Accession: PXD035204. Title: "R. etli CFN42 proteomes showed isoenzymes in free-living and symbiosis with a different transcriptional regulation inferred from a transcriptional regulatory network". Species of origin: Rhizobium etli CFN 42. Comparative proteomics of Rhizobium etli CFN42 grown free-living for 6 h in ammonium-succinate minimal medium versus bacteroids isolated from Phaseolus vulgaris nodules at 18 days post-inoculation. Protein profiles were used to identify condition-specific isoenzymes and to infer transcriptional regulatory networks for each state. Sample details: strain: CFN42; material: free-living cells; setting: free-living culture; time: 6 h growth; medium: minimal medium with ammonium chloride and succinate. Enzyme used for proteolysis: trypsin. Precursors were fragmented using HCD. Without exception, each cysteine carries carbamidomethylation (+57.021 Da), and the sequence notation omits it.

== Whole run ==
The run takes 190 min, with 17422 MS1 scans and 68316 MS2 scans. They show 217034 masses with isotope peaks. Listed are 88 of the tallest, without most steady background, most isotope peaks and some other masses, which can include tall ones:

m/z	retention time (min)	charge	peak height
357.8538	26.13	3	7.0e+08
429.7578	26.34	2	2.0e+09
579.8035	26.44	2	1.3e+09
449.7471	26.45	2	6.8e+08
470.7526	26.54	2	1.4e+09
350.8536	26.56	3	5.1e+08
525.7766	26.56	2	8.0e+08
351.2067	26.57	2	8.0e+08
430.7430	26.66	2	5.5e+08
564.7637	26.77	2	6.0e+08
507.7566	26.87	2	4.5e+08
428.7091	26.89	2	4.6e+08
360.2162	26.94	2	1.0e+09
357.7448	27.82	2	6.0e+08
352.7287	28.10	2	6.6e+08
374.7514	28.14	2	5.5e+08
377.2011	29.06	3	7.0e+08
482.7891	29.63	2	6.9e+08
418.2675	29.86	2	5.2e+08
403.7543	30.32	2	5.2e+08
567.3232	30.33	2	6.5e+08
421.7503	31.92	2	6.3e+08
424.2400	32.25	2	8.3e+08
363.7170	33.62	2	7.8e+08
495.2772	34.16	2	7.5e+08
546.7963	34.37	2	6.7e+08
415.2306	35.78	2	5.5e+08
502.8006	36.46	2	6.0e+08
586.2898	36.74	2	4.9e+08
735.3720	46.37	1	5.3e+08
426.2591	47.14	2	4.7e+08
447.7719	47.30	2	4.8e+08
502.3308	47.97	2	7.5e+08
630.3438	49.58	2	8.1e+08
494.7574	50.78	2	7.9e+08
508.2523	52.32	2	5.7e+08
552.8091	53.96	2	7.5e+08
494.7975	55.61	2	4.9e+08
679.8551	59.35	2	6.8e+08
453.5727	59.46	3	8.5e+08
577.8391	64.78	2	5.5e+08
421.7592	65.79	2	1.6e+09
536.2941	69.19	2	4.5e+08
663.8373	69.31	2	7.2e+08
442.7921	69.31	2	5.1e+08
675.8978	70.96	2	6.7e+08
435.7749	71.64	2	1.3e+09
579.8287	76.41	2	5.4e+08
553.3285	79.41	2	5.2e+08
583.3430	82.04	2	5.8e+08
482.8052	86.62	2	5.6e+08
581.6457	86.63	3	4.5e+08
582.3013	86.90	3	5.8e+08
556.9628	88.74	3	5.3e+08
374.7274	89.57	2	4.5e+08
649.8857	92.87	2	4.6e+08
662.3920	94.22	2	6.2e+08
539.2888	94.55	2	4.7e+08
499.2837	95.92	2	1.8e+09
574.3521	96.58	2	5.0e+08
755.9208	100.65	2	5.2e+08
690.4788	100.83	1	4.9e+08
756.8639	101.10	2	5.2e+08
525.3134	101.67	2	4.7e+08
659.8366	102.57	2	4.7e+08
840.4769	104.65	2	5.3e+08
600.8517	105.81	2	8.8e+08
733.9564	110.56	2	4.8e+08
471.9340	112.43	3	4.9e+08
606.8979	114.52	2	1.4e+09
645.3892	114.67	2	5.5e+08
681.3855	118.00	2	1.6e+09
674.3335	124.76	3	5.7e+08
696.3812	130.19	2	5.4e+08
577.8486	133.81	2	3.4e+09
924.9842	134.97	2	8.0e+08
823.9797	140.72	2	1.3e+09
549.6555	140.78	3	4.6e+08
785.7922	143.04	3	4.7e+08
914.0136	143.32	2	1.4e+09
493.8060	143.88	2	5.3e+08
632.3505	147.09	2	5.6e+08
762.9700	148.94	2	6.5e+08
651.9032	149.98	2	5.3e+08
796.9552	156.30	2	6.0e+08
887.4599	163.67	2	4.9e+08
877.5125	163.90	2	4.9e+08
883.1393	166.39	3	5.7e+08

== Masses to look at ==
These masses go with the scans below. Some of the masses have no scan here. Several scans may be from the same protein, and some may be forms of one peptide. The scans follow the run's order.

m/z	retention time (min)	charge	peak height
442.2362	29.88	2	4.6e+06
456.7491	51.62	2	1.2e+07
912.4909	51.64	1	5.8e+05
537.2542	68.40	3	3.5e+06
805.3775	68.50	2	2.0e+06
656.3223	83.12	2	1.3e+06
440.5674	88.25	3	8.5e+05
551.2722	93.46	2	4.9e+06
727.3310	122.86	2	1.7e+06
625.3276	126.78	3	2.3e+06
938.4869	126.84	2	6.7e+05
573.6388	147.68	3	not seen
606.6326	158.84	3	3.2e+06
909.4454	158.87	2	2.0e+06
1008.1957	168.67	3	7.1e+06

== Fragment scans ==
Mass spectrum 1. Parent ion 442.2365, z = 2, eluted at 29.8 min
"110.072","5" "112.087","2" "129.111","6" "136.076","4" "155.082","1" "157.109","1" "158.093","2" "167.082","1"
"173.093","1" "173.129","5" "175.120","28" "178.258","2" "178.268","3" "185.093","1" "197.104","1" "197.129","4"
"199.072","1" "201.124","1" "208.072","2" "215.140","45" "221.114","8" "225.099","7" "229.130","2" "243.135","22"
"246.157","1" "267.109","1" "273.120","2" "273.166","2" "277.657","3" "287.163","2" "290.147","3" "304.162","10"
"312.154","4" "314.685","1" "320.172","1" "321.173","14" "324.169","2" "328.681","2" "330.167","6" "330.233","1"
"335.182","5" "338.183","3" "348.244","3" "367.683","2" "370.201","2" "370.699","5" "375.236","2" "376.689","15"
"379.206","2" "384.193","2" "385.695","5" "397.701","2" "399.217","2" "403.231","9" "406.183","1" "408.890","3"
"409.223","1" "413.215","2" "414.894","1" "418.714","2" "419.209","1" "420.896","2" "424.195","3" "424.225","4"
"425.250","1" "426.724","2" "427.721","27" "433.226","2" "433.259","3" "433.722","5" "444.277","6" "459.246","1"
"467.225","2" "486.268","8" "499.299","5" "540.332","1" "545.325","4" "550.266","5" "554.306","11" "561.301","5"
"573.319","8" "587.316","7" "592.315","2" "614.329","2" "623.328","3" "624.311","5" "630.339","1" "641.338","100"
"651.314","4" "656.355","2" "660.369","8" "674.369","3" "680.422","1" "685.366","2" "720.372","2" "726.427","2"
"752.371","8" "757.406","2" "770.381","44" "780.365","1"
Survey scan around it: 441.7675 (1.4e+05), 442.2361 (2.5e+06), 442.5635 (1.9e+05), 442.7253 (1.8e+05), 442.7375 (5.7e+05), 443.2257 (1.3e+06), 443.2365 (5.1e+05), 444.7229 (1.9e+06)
Best hit: LESLHER (favoured)
Marked peaks: 110.072 [Imm-H]; 112.087 [Imm-R-NH3]; 157.109 [y1-H2O+]; 158.093 [y1-NH3+]; 173.129 [int. SL-CO]; 175.120 [y1+]; 201.124 [int. SL]; 215.140 [a2+]; 243.135 [b2+]; 267.109 [int. HE]; 277.657 [y4++]; 304.162 [y2+]; 312.154 [b3-H2O+]; 320.172 [int. SLH-H2O]; 321.173 [y5++]; 330.167 [b3+]; 338.183 [int. SLH]; 376.689 [y6-H2O++]; 385.695 [y6++]; 424.195 [y3-NH3+]; 433.722 [precursor-NH3++]; 467.225 [int. ESLH]; 554.306 [y4+]; 623.328 [y5-H2O+]; 624.311 [y5-NH3+]; 641.338 [y5+]; 752.371 [y6-H2O+]; 770.381 [y6+]

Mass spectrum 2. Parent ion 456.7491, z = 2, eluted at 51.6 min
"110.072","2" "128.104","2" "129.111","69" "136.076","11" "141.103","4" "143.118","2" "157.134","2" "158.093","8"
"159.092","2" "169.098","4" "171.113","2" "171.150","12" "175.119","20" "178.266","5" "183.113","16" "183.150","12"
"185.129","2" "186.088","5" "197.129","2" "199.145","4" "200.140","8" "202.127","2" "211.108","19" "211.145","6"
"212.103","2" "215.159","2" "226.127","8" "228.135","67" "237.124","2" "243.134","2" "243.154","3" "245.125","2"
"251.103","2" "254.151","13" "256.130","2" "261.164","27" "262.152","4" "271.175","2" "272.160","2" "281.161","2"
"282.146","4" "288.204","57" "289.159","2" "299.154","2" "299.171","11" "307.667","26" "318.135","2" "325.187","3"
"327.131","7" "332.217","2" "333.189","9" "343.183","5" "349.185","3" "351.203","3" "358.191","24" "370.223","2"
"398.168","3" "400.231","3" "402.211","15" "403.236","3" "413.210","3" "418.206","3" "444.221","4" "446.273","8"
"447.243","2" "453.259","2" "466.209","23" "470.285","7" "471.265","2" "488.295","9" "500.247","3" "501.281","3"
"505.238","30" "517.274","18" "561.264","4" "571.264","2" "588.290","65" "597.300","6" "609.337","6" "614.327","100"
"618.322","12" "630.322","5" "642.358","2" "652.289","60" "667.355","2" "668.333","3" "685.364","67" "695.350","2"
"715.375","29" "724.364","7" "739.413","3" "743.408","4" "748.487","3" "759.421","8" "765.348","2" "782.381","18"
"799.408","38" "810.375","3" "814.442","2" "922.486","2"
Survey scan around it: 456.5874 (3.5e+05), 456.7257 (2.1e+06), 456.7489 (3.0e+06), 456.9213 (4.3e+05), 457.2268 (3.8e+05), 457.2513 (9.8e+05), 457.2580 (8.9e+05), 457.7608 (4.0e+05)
Best hit: LNAPNDLR (secure)
Marked peaks: 141.103 [int. AP-CO]; 158.093 [y1-NH3+]; 169.098 [int. AP]; 175.119 [y1+]; 186.088 [int. NA]; 200.140 [a2+]; 211.108 [b2-NH3+]; 212.103 [int. PN]; 228.135 [b2+]; 271.175 [a3+]; 281.161 [b3-H2O+]; 282.146 [b3-NH3+]; 288.204 [y2+]; 299.154 [y5-NH3++]; 299.171 [b3+]; 307.667 [y5++]; 327.131 [int. PND]; 343.183 [y6++]; 398.168 [int. APND]; 500.247 [y4-NH3+]; 517.274 [y4+]; 597.300 [y5-NH3+]; 614.327 [y5+]; 667.355 [y6-H2O+]; 668.333 [y6-NH3+]; 685.364 [y6+]; 782.381 [y7-NH3+]; 799.408 [y7+]

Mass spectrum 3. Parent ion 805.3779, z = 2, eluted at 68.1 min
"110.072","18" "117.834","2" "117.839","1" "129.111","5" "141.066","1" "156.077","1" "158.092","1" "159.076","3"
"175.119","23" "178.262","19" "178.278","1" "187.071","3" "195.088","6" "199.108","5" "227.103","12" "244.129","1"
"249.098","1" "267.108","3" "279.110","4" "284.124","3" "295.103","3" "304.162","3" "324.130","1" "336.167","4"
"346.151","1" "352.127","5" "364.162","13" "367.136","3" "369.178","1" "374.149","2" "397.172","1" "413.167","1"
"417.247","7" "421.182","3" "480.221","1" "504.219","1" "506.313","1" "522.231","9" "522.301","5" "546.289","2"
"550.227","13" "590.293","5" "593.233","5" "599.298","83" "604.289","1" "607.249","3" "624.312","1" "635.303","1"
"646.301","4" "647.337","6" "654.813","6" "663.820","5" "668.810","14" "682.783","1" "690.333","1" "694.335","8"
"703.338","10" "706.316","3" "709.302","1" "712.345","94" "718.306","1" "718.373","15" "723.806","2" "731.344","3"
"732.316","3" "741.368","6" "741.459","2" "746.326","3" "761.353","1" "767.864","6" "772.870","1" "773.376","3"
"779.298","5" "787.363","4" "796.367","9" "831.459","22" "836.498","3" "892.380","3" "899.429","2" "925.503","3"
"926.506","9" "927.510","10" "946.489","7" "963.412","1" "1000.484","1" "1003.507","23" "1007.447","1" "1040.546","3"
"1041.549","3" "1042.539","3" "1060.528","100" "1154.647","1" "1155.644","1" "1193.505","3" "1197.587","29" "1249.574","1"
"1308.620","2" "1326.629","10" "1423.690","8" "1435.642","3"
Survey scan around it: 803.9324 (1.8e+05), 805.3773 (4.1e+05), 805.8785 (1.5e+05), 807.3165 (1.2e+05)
Best hit: GEPEHGGDIATELER (secure)
Marked peaks: 110.072 [Imm-H]; 158.092 [y1-NH3+]; 159.076 [a2+]; 175.119 [y1+]; 187.071 [b2+]; 195.088 [int. HG]; 199.108 [int. EP-CO]; 227.103 [int. EP]; 249.098 [int. EH-H2O]; 267.108 [int. EH]; 284.124 [b3+]; 304.162 [y2+]; 324.130 [int. EHG]; 346.151 [int. PEH-H2O]; 364.162 [int. PEH]; 367.136 [int. HGGD]; 413.167 [b4+]; 417.247 [y3+]; 421.182 [int. PEHG]; 522.231 [a5+]; 546.289 [y4+]; 550.227 [b5+]; 590.293 [y11-H2O++]; 593.233 [int. PEHGGD]; 599.298 [y11++]; 607.249 [b6+]; 647.337 [y5+]; 654.813 [y12-H2O++]; 663.820 [y12++]; 703.338 [y13-H2O++]; 712.345 [y13++]; 718.373 [y6+]; 767.864 [y14-H2O++]; 779.298 [b8+]; 796.367 [precursor-H2O++]; 831.459 [y7+]; 892.380 [b9+]; 946.489 [y8+]; 963.412 [b10+]; 1003.507 [y9+]; 1060.528 [y10+]; 1193.505 [b12+]; 1197.587 [y11+]; 1308.620 [y12-H2O+]; 1326.629 [y12+]; 1423.690 [y13+]; 1435.642 [b14+]

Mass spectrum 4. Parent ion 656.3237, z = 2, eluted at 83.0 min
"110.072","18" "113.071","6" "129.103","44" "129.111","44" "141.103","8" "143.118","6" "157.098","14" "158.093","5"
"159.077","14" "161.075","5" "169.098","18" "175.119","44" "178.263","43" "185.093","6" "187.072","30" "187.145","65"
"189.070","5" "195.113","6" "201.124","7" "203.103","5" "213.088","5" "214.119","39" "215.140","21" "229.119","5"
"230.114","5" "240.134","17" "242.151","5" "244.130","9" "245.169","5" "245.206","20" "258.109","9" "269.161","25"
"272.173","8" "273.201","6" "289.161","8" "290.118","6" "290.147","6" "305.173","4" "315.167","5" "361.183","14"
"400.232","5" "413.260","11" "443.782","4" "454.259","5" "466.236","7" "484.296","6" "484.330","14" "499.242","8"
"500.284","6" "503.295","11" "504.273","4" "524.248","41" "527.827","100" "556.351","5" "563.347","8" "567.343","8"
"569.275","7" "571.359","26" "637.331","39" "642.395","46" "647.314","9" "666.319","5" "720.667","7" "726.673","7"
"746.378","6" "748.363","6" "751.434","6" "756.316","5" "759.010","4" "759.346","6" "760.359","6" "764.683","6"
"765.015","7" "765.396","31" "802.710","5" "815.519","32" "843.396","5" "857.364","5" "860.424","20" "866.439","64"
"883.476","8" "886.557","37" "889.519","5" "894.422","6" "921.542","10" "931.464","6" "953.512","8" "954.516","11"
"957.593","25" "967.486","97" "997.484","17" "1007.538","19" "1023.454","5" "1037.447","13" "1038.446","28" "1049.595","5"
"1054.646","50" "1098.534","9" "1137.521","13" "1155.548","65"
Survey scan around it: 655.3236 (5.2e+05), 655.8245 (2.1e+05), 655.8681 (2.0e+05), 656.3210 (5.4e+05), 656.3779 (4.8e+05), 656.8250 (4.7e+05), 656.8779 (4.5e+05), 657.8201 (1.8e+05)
Best hit: GVGMTTQIYADR (secure)
Marked peaks: 129.103 [a2+]; 157.098 [b2+]; 158.093 [y1-NH3+]; 175.119 [y1+]; 214.119 [b3+]; 290.118 [int. GMT]; 290.147 [y2+]; 361.183 [y3+]; 524.248 [y4+]; 569.275 [y10-H2O++]; 637.331 [y5+]; 647.314 [precursor-H2O++]; 748.363 [y6-NH3+]; 765.396 [y6+]; 866.439 [y7+]; 967.486 [y8+]; 1098.534 [y9+]; 1137.521 [b11+]; 1155.548 [y10+]

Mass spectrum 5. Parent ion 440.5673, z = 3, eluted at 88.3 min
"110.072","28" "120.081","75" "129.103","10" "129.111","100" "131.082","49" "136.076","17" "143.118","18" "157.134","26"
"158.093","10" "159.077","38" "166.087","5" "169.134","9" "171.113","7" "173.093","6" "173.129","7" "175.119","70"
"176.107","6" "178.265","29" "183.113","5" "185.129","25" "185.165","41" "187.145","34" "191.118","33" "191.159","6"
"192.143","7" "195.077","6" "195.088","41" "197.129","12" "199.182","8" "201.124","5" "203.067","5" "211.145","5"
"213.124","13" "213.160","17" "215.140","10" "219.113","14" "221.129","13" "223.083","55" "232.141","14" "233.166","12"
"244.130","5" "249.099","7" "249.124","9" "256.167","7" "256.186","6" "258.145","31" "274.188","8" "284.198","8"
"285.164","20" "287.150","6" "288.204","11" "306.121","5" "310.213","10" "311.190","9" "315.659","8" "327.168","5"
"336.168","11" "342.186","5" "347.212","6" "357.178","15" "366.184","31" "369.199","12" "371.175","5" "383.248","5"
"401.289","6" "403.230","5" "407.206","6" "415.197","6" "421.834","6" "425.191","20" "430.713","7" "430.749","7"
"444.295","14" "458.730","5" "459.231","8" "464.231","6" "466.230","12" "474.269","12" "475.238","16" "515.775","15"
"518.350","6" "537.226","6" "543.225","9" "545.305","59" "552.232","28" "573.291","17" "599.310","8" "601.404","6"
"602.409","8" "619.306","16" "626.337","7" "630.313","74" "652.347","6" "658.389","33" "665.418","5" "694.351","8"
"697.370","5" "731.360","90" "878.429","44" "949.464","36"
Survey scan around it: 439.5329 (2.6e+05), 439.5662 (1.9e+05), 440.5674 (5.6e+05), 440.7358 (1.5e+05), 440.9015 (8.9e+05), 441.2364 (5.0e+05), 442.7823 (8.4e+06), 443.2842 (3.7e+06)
Best hit: SAVIAFTGGFHGR (secure)
Marked peaks: 110.072 [Imm-H]; 120.081 [Imm-F]; 131.082 [a2+]; 158.093 [y1-NH3+]; 159.077 [b2+]; 175.119 [y1+]; 232.141 [y2+]; 258.145 [b3+]; 284.198 [int. AVI]; 287.150 [y5++]; 315.659 [y6++]; 357.178 [y7-H2O++]; 366.184 [y7++]; 369.199 [y3+]; 430.713 [y8-H2O++]; 466.230 [y9-H2O++]; 475.238 [y9++]; 573.291 [y5+]; 630.313 [y6+]; 731.360 [y7+]; 878.429 [y8+]; 949.464 [y9+]

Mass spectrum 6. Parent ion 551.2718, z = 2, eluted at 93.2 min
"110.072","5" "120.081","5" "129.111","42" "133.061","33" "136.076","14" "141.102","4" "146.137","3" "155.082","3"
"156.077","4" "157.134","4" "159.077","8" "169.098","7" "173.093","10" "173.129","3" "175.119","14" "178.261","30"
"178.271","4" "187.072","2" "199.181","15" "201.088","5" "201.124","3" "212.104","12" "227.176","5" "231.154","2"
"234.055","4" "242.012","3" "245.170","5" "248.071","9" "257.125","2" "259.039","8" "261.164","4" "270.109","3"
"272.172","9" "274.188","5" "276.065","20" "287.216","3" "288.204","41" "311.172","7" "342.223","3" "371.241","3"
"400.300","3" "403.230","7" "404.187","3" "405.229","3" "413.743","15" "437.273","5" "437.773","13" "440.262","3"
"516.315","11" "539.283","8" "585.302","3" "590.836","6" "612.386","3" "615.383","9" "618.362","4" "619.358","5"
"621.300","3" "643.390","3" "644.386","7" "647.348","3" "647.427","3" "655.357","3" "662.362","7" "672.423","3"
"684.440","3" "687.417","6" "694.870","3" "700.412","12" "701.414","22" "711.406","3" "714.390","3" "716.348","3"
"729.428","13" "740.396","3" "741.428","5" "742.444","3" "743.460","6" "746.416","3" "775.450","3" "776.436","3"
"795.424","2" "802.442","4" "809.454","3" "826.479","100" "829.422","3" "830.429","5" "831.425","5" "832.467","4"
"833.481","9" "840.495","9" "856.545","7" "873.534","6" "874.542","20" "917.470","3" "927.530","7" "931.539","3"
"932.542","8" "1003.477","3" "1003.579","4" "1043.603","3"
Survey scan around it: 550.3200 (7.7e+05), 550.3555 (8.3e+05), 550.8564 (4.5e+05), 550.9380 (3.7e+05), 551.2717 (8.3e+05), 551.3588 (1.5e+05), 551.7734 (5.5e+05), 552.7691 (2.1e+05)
Best hit: DCPNVIDIR (secure)
Marked peaks: 175.119 [y1+]; 248.071 [a2+]; 276.065 [b2+]; 288.204 [y2+]; 311.172 [int. PNV]; 403.230 [y3+]; 405.229 [y7-NH3++]; 413.743 [y7++]; 516.315 [y4+]; 539.283 [int. PNVID]; 615.383 [y5+]; 729.428 [y6+]; 809.454 [y7-NH3+]; 826.479 [y7+]

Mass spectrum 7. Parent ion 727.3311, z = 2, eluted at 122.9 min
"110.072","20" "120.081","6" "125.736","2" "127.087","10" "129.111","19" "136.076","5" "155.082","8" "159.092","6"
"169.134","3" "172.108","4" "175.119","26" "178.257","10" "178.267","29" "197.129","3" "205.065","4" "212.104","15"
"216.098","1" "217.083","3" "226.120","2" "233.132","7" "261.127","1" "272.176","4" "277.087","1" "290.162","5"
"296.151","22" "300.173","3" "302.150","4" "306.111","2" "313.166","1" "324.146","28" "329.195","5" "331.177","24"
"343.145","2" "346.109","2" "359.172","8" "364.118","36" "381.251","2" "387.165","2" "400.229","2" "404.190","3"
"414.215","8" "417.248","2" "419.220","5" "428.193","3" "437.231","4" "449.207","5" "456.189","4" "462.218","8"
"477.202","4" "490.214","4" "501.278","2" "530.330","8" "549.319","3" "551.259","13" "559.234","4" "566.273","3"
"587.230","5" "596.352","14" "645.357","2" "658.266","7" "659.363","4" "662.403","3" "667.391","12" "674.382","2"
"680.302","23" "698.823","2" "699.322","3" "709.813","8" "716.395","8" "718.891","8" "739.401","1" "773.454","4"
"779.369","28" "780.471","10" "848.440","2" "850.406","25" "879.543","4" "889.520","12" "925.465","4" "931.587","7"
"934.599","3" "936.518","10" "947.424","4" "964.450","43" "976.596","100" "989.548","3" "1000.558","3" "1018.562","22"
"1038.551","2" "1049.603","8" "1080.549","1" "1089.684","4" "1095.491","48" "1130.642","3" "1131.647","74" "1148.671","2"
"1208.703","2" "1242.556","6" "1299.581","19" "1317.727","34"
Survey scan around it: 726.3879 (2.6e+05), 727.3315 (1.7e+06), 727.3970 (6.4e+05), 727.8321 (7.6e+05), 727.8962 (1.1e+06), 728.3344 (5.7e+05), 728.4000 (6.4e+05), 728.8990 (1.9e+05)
Best hit: GPGFMNAVEFNDR (secure)
Marked peaks: 120.081 [Imm-F]; 127.087 [a2+]; 155.082 [b2+]; 175.119 [y1+]; 212.104 [b3+]; 302.150 [int. PGF]; 331.177 [a4+]; 359.172 [b4+]; 387.165 [y3-NH3+]; 404.190 [y3+]; 462.218 [a5+]; 490.214 [b5+]; 551.259 [y4+]; 587.230 [b6-NH3+]; 658.266 [b7-NH3+]; 680.302 [y5+]; 698.823 [y12++]; 699.322 [y12++ isotope]; 779.369 [y6+]; 850.406 [y7+]; 947.424 [y8-NH3+]; 964.450 [y8+]; 1095.491 [y9+]; 1242.556 [y10+]; 1299.581 [y11+]
Another precursor seems to contribute: SEM[Oxidation]IPVIAPVAPGR/2 at m/z 726.90, with 217.083 [b2+]; 329.195 [y3+]; 364.118 [b3+]; 400.229 [y4+]; 477.202 [b4+]; 596.352 [y6+]; 667.391 [y7+]; 780.471 [y8+]; 879.543 [y9+]; 976.596 [y10+]; 1089.684 [y11+]

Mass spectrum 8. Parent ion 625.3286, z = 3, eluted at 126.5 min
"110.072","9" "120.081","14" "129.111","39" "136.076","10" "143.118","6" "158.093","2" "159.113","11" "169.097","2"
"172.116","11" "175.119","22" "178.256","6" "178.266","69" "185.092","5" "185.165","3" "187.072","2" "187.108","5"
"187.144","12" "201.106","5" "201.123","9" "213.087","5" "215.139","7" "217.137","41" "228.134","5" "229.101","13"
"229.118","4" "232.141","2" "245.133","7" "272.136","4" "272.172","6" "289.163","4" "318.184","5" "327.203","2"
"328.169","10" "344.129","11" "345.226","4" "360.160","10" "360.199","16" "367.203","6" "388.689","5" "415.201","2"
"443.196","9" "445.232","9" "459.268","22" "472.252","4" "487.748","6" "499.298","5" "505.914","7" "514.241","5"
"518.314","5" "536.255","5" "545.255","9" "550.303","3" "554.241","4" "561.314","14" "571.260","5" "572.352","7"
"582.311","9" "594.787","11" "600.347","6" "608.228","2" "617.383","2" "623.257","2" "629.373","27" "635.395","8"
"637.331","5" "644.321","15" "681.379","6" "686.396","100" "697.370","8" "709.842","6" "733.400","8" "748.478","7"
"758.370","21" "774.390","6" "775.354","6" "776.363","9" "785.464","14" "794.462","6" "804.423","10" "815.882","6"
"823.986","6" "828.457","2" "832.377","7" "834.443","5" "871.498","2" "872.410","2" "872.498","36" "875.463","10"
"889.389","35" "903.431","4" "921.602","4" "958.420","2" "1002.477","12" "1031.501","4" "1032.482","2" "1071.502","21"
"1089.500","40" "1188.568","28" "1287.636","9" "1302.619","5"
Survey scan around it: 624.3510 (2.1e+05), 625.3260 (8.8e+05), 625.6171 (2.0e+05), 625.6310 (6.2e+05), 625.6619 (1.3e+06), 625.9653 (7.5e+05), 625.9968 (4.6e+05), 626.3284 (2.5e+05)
Best hit: GYHGVNFGGISVGGIVANR (secure)
Marked peaks: 110.072 [Imm-H]; 120.081 [Imm-F]; 136.076 [Imm-Y]; 158.093 [y1-NH3+]; 159.113 [int. SV-CO]; 169.097 [int. SV-H2O]; 175.119 [y1+]; 187.108 [int. SV]; 201.123 [int. IS]; 228.134 [int. GGI]; 272.136 [y2-NH3+]; 289.163 [y2+]; 327.203 [int. VGGI]; 360.199 [y3+]; 459.268 [y4+]; 514.241 [b5+]; 536.255 [b11-H2O++]; 545.255 [b11++]; 572.352 [y5+]; 594.787 [b12++]; 629.373 [y6+]; 686.396 [y7+]; 775.354 [b7+]; 785.464 [y8+]; 832.377 [b8+]; 872.498 [y9+]; 889.389 [b9+]; 1002.477 [b10+]; 1071.502 [b11-H2O+]; 1089.500 [b11+]; 1188.568 [b12+]; 1302.619 [b14+]

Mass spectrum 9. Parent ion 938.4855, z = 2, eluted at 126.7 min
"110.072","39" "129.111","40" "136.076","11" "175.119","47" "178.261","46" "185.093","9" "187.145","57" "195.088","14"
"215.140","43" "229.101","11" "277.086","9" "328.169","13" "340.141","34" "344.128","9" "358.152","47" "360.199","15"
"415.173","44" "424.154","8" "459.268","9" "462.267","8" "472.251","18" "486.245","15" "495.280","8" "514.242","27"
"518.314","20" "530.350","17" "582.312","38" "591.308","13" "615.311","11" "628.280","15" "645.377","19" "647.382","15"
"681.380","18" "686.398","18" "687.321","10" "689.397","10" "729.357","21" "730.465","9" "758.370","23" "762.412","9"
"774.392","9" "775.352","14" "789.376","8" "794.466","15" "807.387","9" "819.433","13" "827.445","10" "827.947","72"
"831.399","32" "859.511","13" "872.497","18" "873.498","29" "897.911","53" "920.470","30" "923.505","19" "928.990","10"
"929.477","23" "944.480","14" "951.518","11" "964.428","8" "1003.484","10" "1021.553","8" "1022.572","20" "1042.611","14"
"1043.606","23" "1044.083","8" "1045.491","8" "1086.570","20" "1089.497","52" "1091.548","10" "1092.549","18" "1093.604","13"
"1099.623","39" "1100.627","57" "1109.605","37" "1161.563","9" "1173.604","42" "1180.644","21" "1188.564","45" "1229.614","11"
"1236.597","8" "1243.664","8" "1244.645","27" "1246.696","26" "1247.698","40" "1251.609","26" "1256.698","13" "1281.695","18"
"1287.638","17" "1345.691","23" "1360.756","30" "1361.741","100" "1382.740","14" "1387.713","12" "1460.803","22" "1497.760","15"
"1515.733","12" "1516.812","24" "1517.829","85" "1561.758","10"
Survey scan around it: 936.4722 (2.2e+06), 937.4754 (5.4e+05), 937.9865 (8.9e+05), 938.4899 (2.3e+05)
Best hit: GYHGVNFGGISVGGIVANR selected as M+2 (probable)
Marked peaks: 110.072 [Imm-H]; 136.076 [Imm-Y]; 175.119 [y1+]; 340.141 [b3-H2O+]; 358.152 [b3+]; 360.199 [y3+]; 415.173 [b4+]; 459.268 [y4+]; 486.245 [a5+]; 514.242 [b5+]; 628.280 [b6+]; 686.398 [y7+]; 775.352 [b7+]; 827.445 [y17++]; 827.947 [y17++ isotope]; 872.497 [y9+]; 873.498 [y9+ isotope]; 1042.611 [y11+]; 1043.606 [y11+ isotope]; 1099.623 [y12+]; 1100.627 [y12+ isotope]; 1246.696 [y13+]; 1247.698 [y13+ isotope]; 1497.760 [b16-NH3+]; 1516.812 [y16+]

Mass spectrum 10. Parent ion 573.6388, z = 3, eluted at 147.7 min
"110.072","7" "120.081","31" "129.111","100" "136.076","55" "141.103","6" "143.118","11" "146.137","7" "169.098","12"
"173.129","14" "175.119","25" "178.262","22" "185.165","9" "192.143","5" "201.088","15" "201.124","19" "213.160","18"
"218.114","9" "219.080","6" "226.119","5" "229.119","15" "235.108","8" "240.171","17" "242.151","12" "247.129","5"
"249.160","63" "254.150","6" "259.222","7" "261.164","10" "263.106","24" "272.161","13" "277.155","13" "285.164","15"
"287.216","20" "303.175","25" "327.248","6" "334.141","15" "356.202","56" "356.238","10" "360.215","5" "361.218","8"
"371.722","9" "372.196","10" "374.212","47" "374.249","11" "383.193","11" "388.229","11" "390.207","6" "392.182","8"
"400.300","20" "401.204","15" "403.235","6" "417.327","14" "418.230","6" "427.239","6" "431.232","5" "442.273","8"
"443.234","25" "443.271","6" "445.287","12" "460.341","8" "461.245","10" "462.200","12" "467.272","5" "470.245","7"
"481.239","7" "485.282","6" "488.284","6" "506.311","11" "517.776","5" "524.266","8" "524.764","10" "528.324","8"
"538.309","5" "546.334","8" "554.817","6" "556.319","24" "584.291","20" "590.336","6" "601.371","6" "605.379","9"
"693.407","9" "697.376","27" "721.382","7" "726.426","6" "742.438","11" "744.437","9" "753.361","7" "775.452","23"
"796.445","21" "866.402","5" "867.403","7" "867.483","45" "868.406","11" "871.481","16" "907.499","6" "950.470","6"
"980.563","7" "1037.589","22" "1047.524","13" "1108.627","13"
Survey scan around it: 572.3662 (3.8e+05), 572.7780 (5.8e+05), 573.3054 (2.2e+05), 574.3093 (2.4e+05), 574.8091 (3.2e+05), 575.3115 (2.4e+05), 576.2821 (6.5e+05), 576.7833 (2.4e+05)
Best hit: YIDFAAGIAVLNTGHR selected as M+1 (secure)
Marked peaks: 110.072 [Imm-H]; 120.081 [Imm-F]; 136.076 [Imm-Y]; 175.119 [y1+]; 242.151 [int. AGI]; 249.160 [a2+]; 277.155 [b2+]; 334.141 [int. DFA]; 392.182 [b3+]; 470.245 [y4+]; 554.817 [y11++]; 584.291 [y5+]; 590.336 [y12++]; 697.376 [y6+]; 721.382 [y14++]; 796.445 [y7+]; 867.483 [y8+]; 980.563 [y9+]; 1037.589 [y10+]; 1108.627 [y11+]

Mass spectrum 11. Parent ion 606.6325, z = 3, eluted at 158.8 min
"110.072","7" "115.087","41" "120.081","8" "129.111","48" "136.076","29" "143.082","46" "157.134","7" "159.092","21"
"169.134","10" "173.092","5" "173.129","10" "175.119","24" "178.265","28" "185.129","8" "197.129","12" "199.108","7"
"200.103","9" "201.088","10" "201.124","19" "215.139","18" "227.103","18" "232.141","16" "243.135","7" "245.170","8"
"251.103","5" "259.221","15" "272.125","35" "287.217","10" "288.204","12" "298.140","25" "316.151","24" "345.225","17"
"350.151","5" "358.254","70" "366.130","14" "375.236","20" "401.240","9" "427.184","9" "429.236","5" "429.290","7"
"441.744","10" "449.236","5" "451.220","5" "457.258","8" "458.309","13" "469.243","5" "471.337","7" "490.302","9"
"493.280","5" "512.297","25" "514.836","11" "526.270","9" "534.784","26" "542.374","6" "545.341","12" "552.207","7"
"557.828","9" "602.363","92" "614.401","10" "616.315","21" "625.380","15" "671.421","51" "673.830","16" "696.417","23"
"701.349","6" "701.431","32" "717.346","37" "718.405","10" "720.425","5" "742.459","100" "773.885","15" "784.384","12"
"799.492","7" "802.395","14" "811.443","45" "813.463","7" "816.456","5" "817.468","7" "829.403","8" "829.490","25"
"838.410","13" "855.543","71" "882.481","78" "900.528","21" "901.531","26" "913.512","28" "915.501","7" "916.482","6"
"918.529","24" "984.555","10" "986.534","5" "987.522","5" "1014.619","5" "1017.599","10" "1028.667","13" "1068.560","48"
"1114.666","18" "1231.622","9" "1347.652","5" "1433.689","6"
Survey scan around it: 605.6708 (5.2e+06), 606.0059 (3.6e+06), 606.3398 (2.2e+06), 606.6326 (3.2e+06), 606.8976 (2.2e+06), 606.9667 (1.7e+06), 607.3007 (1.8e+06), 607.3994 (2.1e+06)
Best hit: AAELSDYWADALHSLR (secure)
Marked peaks: 110.072 [Imm-H]; 115.087 [a2+]; 136.076 [Imm-Y]; 143.082 [b2+]; 159.092 [Imm-W]; 175.119 [y1+]; 272.125 [b3+]; 288.204 [y2+]; 366.130 [int. SDY]; 375.236 [y3+]; 441.744 [y8++]; 512.297 [y4+]; 526.270 [y9-NH3++]; 534.784 [y9++]; 552.207 [int. SDYW]; 616.315 [y10++]; 625.380 [y5+]; 673.830 [y11++]; 696.417 [y6+]; 717.346 [y12++]; 773.885 [y13++]; 811.443 [y7+]; 829.403 [y14-H2O++]; 838.410 [y14++]; 882.481 [y8+]; 1068.560 [y9+]; 1231.622 [y10+]; 1433.689 [y12+]
Another precursor seems to contribute: LSDISGQTLAQVGSIIGR/3 at m/z 605.67, with 201.124 [b2+]; 232.141 [y2+]; 316.151 [b3+]; 345.225 [y3+]; 429.236 [b4+]; 458.309 [y4+]; 545.341 [y5+]; 602.363 [y6+]; 701.349 [b7+]; 701.431 [y7+]; 802.395 [b8+]; 829.490 [y8+]; 900.528 [y9+]; 1114.666 [y11+]

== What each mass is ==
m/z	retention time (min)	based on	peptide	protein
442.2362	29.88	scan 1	LESLHER (uncertain)	gabT, if the peptide is right
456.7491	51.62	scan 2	LNAPNDLR	Probable adenosylmethionine--8-amino-7-oxononanoate aminotransferaseprotein (Q2K5N0)
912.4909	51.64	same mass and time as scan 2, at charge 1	LNAPNDLR	Probable adenosylmethionine--8-amino-7-oxononanoate aminotransferaseprotein (Q2K5N0)
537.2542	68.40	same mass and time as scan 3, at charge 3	GEPEHGGDIATELER	Probable adenosylmethionine--8-amino-7-oxononanoate aminotransferaseprotein (Q2K5N0)
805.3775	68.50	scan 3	GEPEHGGDIATELER	Probable adenosylmethionine--8-amino-7-oxononanoate aminotransferaseprotein (Q2K5N0)
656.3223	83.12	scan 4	GVGMTTQIYADR	gabT
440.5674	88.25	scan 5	SAVIAFTGGFHGR	gabT
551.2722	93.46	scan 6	DCPNVIDIR	Probable adenosylmethionine--8-amino-7-oxononanoate aminotransferaseprotein (Q2K5N0)
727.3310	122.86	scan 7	GPGFMNAVEFNDR	gabT
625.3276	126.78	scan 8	GYHGVNFGGISVGGIVANR	Probable adenosylmethionine--8-amino-7-oxononanoate aminotransferaseprotein (Q2K5N0)
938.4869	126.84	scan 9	GYHGVNFGGISVGGIVANR selected as M+2	Probable adenosylmethionine--8-amino-7-oxononanoate aminotransferaseprotein (Q2K5N0)
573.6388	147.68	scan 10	YIDFAAGIAVLNTGHR selected as M+1	gabT
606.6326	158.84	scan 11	AAELSDYWADALHSLR	Probable adenosylmethionine--8-amino-7-oxononanoate aminotransferaseprotein (Q2K5N0)
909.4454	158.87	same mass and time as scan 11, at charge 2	AAELSDYWADALHSLR	Probable adenosylmethionine--8-amino-7-oxononanoate aminotransferaseprotein (Q2K5N0)
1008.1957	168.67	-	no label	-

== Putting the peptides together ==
- Scans 2, 3, 6, 8, 9 and 11: 5 peptides of Probable adenosylmethionine--8-amino-7-oxononanoate aminotransferaseprotein (RHE_CH03090, Q2K5N0). These scans cover residues 5-12, 146-164, 191-205 and 347-371 of its 441 residues.
- Scans 4, 5, 7 and 10: 4 peptides of 4-aminobutyrate aminotransferase protein (gabT, Q2KE17). These scans cover residues 17-28, 42-57, 128-140 and 349-361 of its 426 residues. Scan 1 may belong here too.